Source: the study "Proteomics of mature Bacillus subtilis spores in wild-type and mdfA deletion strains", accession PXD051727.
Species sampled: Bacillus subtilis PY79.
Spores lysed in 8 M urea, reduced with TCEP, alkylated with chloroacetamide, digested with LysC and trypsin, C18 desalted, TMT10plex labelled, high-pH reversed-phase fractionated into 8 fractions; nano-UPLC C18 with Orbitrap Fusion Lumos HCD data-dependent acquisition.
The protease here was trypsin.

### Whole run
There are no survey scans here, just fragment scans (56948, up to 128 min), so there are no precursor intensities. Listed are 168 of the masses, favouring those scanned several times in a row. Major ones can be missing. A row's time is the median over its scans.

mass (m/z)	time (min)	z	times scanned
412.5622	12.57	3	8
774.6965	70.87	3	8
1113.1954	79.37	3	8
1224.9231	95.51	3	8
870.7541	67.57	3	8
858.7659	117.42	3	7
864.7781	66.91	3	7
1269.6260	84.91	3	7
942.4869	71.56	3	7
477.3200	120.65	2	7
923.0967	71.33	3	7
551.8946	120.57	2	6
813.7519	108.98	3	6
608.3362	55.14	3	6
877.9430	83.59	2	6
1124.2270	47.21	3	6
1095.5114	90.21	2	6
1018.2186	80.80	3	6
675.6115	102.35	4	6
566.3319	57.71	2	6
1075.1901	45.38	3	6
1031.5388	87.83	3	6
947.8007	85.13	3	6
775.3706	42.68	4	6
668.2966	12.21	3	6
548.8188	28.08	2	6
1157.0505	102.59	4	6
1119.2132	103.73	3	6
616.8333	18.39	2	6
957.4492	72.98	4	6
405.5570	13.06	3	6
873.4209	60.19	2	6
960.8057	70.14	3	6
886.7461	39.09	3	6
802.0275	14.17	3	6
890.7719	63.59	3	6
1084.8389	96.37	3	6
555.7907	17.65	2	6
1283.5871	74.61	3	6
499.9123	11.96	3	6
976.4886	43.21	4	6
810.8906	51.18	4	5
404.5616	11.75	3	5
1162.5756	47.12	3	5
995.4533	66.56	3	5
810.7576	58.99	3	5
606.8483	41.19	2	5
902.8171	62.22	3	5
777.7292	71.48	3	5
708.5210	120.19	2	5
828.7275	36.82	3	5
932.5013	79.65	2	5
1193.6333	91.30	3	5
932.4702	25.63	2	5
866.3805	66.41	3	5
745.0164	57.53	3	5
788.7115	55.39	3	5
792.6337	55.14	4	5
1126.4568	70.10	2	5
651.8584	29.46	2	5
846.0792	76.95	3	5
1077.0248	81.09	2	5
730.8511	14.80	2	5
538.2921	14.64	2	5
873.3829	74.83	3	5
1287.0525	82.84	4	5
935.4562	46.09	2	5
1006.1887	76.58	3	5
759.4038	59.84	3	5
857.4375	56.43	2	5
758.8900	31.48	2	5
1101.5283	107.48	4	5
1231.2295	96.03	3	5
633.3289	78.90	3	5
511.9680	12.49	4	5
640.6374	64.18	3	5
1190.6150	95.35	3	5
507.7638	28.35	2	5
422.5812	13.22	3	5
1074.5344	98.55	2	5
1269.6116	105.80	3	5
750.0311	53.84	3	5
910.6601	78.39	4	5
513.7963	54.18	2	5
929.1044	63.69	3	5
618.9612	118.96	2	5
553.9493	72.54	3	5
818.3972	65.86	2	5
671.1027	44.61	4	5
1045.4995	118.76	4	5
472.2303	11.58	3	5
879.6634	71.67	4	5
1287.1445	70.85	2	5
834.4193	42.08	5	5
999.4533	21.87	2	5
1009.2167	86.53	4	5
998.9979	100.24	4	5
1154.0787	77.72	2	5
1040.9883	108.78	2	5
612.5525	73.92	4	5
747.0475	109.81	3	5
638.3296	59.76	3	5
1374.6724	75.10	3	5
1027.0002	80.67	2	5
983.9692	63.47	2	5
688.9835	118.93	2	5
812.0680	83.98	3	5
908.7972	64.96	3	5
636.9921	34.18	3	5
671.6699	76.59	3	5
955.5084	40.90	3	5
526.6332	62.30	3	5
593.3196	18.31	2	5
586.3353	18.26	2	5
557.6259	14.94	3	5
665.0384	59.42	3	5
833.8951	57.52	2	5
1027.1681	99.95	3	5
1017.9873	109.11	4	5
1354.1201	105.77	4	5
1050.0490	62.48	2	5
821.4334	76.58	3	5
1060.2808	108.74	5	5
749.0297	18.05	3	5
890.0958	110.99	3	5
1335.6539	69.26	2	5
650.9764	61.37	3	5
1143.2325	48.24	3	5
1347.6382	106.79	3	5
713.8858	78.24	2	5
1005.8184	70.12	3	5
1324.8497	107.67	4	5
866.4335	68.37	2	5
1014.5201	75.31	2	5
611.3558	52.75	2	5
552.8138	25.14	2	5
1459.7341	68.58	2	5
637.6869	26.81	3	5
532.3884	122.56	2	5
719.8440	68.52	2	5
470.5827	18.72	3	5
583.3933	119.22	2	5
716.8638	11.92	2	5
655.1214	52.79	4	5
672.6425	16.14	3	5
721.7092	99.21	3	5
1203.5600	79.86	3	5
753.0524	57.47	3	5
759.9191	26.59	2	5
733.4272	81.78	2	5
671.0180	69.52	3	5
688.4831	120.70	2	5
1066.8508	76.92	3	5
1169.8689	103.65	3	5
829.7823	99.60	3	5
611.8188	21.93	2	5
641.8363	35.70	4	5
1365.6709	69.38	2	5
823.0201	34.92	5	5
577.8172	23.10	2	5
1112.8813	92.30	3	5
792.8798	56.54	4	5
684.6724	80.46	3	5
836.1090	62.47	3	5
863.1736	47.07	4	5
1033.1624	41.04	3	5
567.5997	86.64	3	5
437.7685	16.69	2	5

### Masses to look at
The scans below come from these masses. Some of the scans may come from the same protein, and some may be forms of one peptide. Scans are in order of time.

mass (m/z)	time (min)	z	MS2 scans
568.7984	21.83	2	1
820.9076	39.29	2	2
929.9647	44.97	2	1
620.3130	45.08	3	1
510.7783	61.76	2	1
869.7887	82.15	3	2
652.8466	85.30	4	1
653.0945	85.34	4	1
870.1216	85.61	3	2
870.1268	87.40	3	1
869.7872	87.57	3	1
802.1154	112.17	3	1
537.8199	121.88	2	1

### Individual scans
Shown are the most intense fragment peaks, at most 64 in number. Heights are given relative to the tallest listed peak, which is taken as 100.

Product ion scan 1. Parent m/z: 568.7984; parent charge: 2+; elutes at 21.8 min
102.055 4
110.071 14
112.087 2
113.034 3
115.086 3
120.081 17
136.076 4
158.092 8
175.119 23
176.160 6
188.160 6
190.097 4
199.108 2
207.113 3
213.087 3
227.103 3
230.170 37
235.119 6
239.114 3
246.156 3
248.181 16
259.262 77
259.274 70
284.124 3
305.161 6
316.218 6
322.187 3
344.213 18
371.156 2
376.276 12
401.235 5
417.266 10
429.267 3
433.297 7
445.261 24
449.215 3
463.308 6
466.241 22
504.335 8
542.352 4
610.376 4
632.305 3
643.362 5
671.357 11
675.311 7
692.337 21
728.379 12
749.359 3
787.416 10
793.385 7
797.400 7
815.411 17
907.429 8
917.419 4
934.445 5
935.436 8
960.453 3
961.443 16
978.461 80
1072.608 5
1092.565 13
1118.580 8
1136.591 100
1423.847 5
Peaks accounted for: y1 +R (175.119), y2 +F (322.187), y4 +GS (466.241), y6 +PE (692.337), y7 +T (793.385), b1 +[+229.1629]-N (344.213), b2 +T (445.261), b4 +PE (671.357), b5 +G (728.379), b6 +S (815.411), y1-NH3 (158.092), y2-NH3 (305.161), y4-NH3 (449.215), y6-NH3 (675.311), b6-H2O (797.400), a1 (316.218), a2 (417.266), a4 (643.362), a6 (787.416), precursor (1136.591), int(PEG) (284.124), int(PEGS) (371.156), imm(E) (102.055), imm(R-NH3) (112.087), imm(F) (120.081), intact tag (230.170)
Rank 1: [+229.1629]-NTPEGSFR [high]
Source protein: Aminodeoxychorismate lyase (pabC, P28821)

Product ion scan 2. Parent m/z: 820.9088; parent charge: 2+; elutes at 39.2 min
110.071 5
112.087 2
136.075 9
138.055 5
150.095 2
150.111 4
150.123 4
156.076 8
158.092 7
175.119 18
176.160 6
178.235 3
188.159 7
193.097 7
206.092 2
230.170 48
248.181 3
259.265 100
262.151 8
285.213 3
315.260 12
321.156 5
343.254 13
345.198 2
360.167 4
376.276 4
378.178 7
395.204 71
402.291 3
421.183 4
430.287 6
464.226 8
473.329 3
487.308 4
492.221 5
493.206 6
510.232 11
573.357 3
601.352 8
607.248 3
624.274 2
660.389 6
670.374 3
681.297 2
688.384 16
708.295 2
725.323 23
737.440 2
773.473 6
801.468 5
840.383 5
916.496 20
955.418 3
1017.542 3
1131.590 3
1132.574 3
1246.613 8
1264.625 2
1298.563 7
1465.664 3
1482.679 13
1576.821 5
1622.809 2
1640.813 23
Peaks accounted for: y1 +R (175.119), y3 +GY (395.204), y4 +N[+0.9840] (510.232), y5 +N (624.274), y6 +T (725.323), y12 (1298.563), b1 +[+229.1629]-L (343.254), b2 +S (430.287), b3 +G (487.308), b4 +N (601.352), b5 +S (688.384), b6 +I (801.468), b7 +D (916.496), b8 +T (1017.542), b9 +N (1131.590), b10 +N[+0.9840] (1246.613), y1-NH3 (158.092), y2-NH3 (321.156), y3-NH3 (378.178), y4-H2O (492.221), y4-NH3 (493.206), y5-NH3 (607.248), y6-NH3 (708.295), b5-H2O (670.374), a1 (315.260), a2 (402.291), a4 (573.357), a5 (660.389), a6 (773.473), precursor (1640.813), imm(R-NH3) (112.087), imm(Y) (136.075), intact tag (230.170)
Rank 1: [+229.1629]-LSGNSIDTNN[+0.9840]GYR [high]
Source protein: Poly(glycerol-phosphate) alpha-glucosyltransferase (tagE, P13484)

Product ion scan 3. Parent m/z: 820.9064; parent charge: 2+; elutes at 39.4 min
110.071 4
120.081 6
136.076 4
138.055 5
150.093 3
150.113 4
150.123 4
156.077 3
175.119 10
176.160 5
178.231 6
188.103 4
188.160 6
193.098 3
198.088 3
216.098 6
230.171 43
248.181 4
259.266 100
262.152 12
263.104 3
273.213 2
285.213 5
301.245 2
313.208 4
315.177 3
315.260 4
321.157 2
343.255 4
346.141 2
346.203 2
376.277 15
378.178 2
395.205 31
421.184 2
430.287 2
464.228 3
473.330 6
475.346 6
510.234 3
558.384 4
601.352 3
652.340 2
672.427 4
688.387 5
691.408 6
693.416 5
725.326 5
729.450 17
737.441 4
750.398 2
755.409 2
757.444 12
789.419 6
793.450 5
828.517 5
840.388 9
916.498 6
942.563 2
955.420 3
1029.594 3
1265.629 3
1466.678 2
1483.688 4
Same precursor as scan 2 and at about the same time. The peaks in common include scan 2's b2, b4, b5, b7, y1, y3, y4 and y6.
Peaks accounted for: y1 +R (175.119), y3 +GY (395.205), y4 +N[+0.9840] (510.234), y6 +TN (725.326), b1 +[+229.1629]-L (343.255), b2 +S (430.287), b4 +GN (601.352), b5 +S (688.387), b7 +ID (916.498), y2-NH3 (321.157), y3-NH3 (378.178), a1 (315.260), imm(Y) (136.076), intact tag (230.171)
Rank 1: [+229.1629]-LSGNSIDTNN[+0.9840]GYR [high]
Source protein: Poly(glycerol-phosphate) alpha-glucosyltransferase (tagE, P13484)

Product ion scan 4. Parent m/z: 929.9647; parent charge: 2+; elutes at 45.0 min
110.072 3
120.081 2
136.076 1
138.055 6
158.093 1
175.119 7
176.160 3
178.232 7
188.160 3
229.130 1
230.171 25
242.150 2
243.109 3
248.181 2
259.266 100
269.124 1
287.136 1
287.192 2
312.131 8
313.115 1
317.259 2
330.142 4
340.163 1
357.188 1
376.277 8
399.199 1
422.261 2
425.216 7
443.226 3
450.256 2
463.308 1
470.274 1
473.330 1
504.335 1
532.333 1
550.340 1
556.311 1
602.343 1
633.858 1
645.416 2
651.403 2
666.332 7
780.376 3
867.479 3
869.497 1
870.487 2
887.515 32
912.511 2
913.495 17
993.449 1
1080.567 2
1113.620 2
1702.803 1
Peaks accounted for: y1 +K[+229.1629] (376.277), y2 +Q (504.335), y3 +F (651.403), y5 +SE (867.479), b1 +[+229.1629]-G (287.192), b2 +Y (450.256), b4 +TD (666.332), b5 +N (780.376), a2 (422.261), imm(F) (120.081), imm(Y) (136.076), intact tag (230.171)
Rank 1: [+229.1629]-GYTDNPDSEFQK[+229.1629] [fairly high]
Source protein: Poly(glycerol-phosphate) alpha-glucosyltransferase (tagE, P13484)

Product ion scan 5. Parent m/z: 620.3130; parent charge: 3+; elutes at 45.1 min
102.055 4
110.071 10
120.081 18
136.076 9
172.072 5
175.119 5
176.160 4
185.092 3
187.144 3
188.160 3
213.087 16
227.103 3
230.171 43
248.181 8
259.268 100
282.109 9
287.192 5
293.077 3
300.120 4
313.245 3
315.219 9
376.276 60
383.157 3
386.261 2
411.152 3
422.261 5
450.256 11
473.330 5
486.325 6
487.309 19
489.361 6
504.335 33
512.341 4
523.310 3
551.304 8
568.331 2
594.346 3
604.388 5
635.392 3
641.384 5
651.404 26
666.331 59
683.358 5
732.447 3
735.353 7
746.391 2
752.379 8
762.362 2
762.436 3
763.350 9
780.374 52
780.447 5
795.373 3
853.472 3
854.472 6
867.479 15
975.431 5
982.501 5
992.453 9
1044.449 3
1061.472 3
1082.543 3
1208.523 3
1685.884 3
Same neutral mass as scan 4, at another charge and at about the same time. Recurring here: that scan's b1, b2, b4, b5, y1, y2, y3 and y5.
Peaks accounted for: y1 +K[+229.1629] (376.276), y2 +Q (504.335), y3 +F (651.404), y4 +E (780.447), y5 +S (867.479), y6 +D (982.501), b1 +[+229.1629]-G (287.192), b2 +Y (450.256), b3 +T (551.304), b4 +D (666.331), b5 +N (780.374), b7 +PD (992.453), b9 +SE (1208.523), y2-H2O (486.325), y2-NH3 (487.309), y4-H2O (762.436), b5-H2O (762.362), b5-NH3 (763.350), b7-NH3 (975.431), b8-H2O (1061.472), a2 (422.261), a3 (523.310), a5 (752.379), int(PD-CO) (185.092), int(PD) (213.087), int(PDS-H2O) (282.109), int(PDS) (300.120), imm(E) (102.055), imm(F) (120.081), imm(Y) (136.076), intact tag (230.171)
Rank 1: [+229.1629]-GYTDNPDSEFQK[+229.1629] [high]
Source protein: Poly(glycerol-phosphate) alpha-glucosyltransferase (tagE, P13484)

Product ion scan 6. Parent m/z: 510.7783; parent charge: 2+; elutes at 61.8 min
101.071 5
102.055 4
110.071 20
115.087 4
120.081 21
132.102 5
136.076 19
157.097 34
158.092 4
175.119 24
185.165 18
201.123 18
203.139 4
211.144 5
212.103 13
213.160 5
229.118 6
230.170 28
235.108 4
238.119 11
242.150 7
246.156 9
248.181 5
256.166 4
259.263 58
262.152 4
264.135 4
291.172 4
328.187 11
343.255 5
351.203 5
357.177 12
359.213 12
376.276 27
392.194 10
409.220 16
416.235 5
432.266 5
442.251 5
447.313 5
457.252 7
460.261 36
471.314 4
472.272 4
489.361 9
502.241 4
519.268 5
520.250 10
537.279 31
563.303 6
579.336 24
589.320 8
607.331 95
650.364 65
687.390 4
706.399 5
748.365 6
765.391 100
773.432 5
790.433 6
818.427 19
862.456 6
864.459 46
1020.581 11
Peaks accounted for: no assignments
Rank 1: no peptide assigned

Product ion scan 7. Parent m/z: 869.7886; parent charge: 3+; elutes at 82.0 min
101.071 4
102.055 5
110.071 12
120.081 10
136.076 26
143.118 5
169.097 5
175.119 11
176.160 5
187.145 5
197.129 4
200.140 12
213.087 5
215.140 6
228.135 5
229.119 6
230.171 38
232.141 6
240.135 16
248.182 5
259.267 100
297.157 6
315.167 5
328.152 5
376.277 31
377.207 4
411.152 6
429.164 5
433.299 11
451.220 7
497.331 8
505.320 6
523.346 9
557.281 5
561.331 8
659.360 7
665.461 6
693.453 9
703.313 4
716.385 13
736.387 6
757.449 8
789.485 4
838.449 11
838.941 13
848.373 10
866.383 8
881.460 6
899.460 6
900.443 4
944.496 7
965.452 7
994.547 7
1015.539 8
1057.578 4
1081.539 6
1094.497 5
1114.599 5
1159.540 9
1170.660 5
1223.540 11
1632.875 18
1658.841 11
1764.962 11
Peaks accounted for: y1 +K[+229.1629] (376.277), y2 +G (433.299), b5 (659.360), b6 +G (716.385), b8 +LD (944.496), b9 +A (1015.539), b10 +V (1114.599), y16-NH3^2 (881.460), imm(F) (120.081), intact tag (230.171)
Rank 1: [+229.1629]-TADAAGLDAVVLGDGTADAFNGK[+229.1629] [fairly high]
Source protein: 23S rRNA (guanosine(2553)-2'-O)-methyltransferase RlmP (rlmP, P94538)

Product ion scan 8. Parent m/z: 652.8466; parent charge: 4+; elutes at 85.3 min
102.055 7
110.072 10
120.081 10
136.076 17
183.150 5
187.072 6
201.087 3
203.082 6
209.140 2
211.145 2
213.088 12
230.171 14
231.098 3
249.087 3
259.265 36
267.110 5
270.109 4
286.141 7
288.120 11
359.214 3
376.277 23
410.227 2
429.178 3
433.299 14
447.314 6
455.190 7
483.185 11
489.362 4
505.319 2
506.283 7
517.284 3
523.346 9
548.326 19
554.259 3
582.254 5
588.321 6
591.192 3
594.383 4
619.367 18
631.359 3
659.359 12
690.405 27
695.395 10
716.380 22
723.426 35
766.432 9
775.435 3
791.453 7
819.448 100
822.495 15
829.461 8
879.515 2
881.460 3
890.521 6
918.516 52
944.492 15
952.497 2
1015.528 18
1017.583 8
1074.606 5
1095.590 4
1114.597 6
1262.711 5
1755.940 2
Against scan 7, this peptide measures about 1.01 Da heavier. The peaks in common include that scan's b5, b6, b8, b9, b10, y1 and y2.
Peaks accounted for: y1 +K[+229.1629] (376.277), y2 +G (433.299), y3 +N[+0.9840] (548.326), y4 +F (695.395), y5 +A (766.432), y6 +D (881.460), y7 +A (952.497), b3 +[+229.1629]-TAD (517.284), b4 +A (588.321), b5 +A (659.359), b6 +G (716.380), b7 +L (829.461), b8 +D (944.492), b9 +A (1015.528), b10 +V (1114.597), a5 (631.359), int(TAD-H2O) (270.109), int(GLD) (286.141), int(TAD) (288.120), imm(F) (120.081), intact tag (230.171)
Rank 1: [+229.1629]-TADAAGLDAVVLGDGTADAFN[+0.9840]GK[+229.1629] [high]
Source protein: 23S rRNA (guanosine(2553)-2'-O)-methyltransferase RlmP (rlmP, P94538)

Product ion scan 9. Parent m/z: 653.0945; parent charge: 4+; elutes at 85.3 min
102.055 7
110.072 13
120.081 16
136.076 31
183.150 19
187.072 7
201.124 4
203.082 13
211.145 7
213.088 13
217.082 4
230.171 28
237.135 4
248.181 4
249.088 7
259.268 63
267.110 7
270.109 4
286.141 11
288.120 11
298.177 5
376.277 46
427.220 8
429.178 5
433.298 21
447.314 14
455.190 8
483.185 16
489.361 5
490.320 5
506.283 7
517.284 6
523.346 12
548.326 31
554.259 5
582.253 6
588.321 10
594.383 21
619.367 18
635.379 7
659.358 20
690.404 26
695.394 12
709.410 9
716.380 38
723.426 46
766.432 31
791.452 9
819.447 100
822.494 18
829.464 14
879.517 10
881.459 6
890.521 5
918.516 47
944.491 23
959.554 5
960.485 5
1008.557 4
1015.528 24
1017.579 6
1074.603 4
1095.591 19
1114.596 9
Peaks accounted for: y1 +K[+229.1629] (376.277), y2 +G (433.298), y3 +N[+0.9840] (548.326), y4 +F (695.394), y5 +A (766.432), y6 +D (881.459), b3 +[+229.1629]-TAD (517.284), b4 +A (588.321), b5 +A (659.358), b6 +G (716.380), b7 +L (829.464), b8 +D (944.491), b9 +A (1015.528), b10 +V (1114.596), int(TAD-H2O) (270.109), int(GLD) (286.141), int(TAD) (288.120), imm(F) (120.081), intact tag (230.171)
Rank 1: [+229.1629]-TADAAGLDAVVLGDGTADAFN[+0.9840]GK[+229.1629] isolated at M+1 [fairly high]
Source protein: 23S rRNA (guanosine(2553)-2'-O)-methyltransferase RlmP (rlmP, P94538)

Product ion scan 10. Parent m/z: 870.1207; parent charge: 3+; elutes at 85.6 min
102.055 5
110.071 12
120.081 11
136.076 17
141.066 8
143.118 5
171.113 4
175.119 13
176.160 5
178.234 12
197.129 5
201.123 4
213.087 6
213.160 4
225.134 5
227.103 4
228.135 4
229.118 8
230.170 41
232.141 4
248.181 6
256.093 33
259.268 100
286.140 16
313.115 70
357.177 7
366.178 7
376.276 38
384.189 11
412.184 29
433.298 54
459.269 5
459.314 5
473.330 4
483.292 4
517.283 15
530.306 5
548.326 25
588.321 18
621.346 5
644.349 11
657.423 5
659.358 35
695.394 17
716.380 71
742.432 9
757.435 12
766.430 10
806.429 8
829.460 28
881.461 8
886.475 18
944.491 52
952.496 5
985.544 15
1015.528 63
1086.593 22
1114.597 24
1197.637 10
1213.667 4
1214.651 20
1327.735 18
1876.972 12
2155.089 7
Same neutral mass as scan 8, in a different charge state and at about the same time. Shared peaks include that scan's b10, y1, y2, y3, y4, y5, y6 and y7.
Peaks accounted for: y1 +K[+229.1629] (376.276), y2 +G (433.298), y3 +N[+0.9840] (548.326), y4 +F (695.394), y5 +A (766.430), y6 +D (881.461), y7 +A (952.496), b3 +[+229.1629]-TAD (517.283), b4 +A (588.321), b5 +A (659.358), b6 +G (716.380), b7 +L (829.460), b8 +D (944.491), b9 +A (1015.528), b10 +V (1114.597), b11 +V (1213.667), int(GL-CO) (143.118), int(GL) (171.113), int(LD-CO) (201.123), int(VL) (213.160), int(LD) (229.118), int(GLD) (286.140), int(AGLD) (357.177), imm(F) (120.081), intact tag (230.170)
Rank 1: [+229.1629]-TADAAGLDAVVLGDGTADAFN[+0.9840]GK[+229.1629] [high]
Source protein: 23S rRNA (guanosine(2553)-2'-O)-methyltransferase RlmP (rlmP, P94538)

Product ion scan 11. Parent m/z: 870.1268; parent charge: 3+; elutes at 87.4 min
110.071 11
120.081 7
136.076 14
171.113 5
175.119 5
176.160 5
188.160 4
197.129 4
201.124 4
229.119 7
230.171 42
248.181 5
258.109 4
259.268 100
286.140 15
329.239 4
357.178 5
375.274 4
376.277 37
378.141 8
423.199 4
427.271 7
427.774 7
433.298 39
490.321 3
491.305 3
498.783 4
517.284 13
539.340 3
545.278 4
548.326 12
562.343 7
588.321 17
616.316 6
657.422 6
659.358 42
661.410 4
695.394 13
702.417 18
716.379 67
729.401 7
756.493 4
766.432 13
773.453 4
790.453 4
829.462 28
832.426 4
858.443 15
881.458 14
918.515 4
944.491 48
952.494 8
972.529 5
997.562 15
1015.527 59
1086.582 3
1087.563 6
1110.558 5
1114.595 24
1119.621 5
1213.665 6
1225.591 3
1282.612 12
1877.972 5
The same neutral mass as scan 8, in a different charge state, but 2 min later. Recurring here: that scan's b10, y1, y2, y3, y4, y5, y6 and y7.
Peaks accounted for: y1 +K[+229.1629] (376.277), y2 +G (433.298), y3 +N[+0.9840] (548.326), y4 +F (695.394), y5 +A (766.432), y6 +D (881.458), y7 +A (952.494), y9 +GT (1110.558), y10 +D (1225.591), y11 +G (1282.612), b3 +[+229.1629]-TAD (517.284), b4 +A (588.321), b5 +A (659.358), b6 +G (716.379), b7 +L (829.462), b8 +D (944.491), b9 +A (1015.527), b10 +V (1114.595), b11 +V (1213.665), int(GL) (171.113), int(LD-CO) (201.124), int(LD) (229.119), int(ADA) (258.109), int(GLD) (286.140), int(AGLD) (357.178), imm(F) (120.081), intact tag (230.171)
Rank 1: [+229.1629]-TADAAGLDAVVLGDGTADAFN[+0.9840]GK[+229.1629] [high]
Source protein: 23S rRNA (guanosine(2553)-2'-O)-methyltransferase RlmP (rlmP, P94538)

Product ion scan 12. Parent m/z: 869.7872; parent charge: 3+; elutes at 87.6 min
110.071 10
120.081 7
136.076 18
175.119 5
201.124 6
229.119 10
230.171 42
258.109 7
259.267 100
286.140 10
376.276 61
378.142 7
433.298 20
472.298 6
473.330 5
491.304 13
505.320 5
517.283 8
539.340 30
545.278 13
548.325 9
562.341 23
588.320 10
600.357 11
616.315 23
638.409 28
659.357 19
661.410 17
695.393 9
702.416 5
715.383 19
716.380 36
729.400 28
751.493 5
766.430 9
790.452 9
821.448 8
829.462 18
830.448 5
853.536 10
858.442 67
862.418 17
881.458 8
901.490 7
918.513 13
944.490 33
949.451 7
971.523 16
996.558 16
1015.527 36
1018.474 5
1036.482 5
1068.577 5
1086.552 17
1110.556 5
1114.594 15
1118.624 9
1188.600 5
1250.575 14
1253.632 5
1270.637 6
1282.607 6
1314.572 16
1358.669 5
Same precursor as scan 7, but 6 min later. Shared peaks include scan 7's b5, b6, b8, b9, b10, y1 and y2.
Peaks accounted for: y1 +K[+229.1629] (376.276), y2 +G (433.298), b3 +[+229.1629]-TAD (517.283), b4 +A (588.320), b5 +A (659.357), b6 +G (716.380), b7 +L (829.462), b8 +D (944.490), b9 +A (1015.527), b10 +V (1114.594), int(ADA) (258.109), int(GLD) (286.140), imm(F) (120.081), intact tag (230.171)
Rank 1: [+229.1629]-TADAAGLDAVVLGDGTADAFNGK[+229.1629] [fairly high]
Source protein: 23S rRNA (guanosine(2553)-2'-O)-methyltransferase RlmP (rlmP, P94538)
Probably co-isolated: [+229.1629]-ELQDM[+15.9949]SSYDLLDDSIVYK[+229.1629] (3+), giving b2 (472.298), y2 (539.340), b3 (600.357), y3 (638.409), b4 (715.383), y4 (751.493), b5 (862.418), b6 (949.451), b7 (1036.482), y7 (1068.577), b9 (1314.572)

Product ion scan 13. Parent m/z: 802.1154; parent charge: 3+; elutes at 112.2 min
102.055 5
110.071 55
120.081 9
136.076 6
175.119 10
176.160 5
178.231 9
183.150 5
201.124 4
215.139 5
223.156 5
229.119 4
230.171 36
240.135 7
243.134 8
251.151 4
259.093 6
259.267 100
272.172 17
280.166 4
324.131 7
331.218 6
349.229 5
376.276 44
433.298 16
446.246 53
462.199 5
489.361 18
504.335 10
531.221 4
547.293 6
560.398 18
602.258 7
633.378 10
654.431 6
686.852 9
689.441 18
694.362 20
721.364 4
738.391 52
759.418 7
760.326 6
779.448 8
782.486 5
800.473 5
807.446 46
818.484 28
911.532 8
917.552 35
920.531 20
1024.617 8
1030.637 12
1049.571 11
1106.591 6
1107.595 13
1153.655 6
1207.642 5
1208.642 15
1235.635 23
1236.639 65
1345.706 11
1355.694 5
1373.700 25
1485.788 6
Peaks accounted for: y1 +K[+229.1629] (376.276), y2 +L (489.361), y3 +A (560.398), y4 +E (689.441), y5 +E (818.484), y6 +V (917.552), y7 +L (1030.637), b1 +[+229.1629]-T (331.218), b2 +N[+0.9840] (446.246), b3 +T (547.293), b4 +F (694.362), b5 +L (807.446), b6 +I (920.531), b7 +E (1049.571), b8 +G (1106.591), b9 +E (1235.635), b10^2 +H (686.852), b11 +L (1485.788), y5-H2O (800.473), a5 (779.448), a9 (1207.642), int(VE-CO) (201.124), int(IE-CO) (215.139), int(HL-CO) (223.156), int(VE) (229.119), int(IE) (243.134), int(HL) (251.151), int(EE) (259.093), int(GEH) (324.131), imm(E) (102.055), imm(H) (110.071), imm(F) (120.081), intact tag (230.171), b8 isotope (1107.595), a9 isotope (1208.642), b9 isotope (1236.639)
Rank 1: [+229.1629]-TN[+0.9840]TFLIEGEHLVEEALK[+229.1629] isolated at M+2 [fairly high]
Source protein: 23S rRNA (guanosine(2553)-2'-O)-methyltransferase RlmP (rlmP, P94538)

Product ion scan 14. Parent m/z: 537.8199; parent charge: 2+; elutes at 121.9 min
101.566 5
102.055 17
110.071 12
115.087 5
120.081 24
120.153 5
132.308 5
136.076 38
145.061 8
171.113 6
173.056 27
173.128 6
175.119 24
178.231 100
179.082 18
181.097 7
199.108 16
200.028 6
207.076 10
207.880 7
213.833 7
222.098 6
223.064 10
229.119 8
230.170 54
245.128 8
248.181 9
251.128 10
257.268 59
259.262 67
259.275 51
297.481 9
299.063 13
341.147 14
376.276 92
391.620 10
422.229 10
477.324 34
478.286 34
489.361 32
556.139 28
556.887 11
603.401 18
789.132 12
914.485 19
Peaks accounted for: no assignments
Rank 1: no confident match

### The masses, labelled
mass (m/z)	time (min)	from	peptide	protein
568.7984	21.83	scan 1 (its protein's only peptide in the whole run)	[+229.1629]-NTPEGSFR	pabC (rests on one peptide)
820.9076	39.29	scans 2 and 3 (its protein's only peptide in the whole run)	[+229.1629]-LSGNSIDTNN[+0.9840]GYR	tagE (rests on one peptide)
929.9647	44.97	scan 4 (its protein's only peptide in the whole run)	[+229.1629]-GYTDNPDSEFQK[+229.1629]	tagE (rests on one peptide)
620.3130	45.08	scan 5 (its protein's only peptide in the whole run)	[+229.1629]-GYTDNPDSEFQK[+229.1629]	tagE (rests on one peptide)
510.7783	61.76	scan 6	not assigned	-
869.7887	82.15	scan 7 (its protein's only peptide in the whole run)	[+229.1629]-TADAAGLDAVVLGDGTADAFNGK[+229.1629]	rlmP (rests on one peptide)
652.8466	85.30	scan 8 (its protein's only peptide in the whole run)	[+229.1629]-TADAAGLDAVVLGDGTADAFN[+0.9840]GK[+229.1629]	rlmP (rests on one peptide)
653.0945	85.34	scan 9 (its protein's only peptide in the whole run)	[+229.1629]-TADAAGLDAVVLGDGTADAFN[+0.9840]GK[+229.1629] isolated at M+1	rlmP (rests on one peptide)
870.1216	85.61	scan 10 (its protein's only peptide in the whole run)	[+229.1629]-TADAAGLDAVVLGDGTADAFN[+0.9840]GK[+229.1629]	rlmP (rests on one peptide)
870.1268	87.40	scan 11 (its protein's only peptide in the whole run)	[+229.1629]-TADAAGLDAVVLGDGTADAFN[+0.9840]GK[+229.1629]	rlmP (rests on one peptide)
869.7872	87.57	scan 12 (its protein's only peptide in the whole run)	[+229.1629]-TADAAGLDAVVLGDGTADAFNGK[+229.1629]	rlmP (rests on one peptide)
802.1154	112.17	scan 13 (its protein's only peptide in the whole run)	[+229.1629]-TN[+0.9840]TFLIEGEHLVEEALK[+229.1629] isolated at M+2	rlmP (rests on one peptide)
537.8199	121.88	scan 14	not assigned	-

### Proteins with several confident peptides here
- Scans 2, 3, 4 and 5: 2 peptides of Poly(glycerol-phosphate) alpha-glucosyltransferase (tagE, P13484). These scans cover residues 410-421 and 640-652 of its 673 residues.
- Scans 7, 8, 9, 10, 11, 12 and 13: 2 peptides of 23S rRNA (guanosine(2553)-2'-O)-methyltransferase RlmP (rlmP, P94538). These scans cover residues 27-43 and 124-146 of its 248 residues.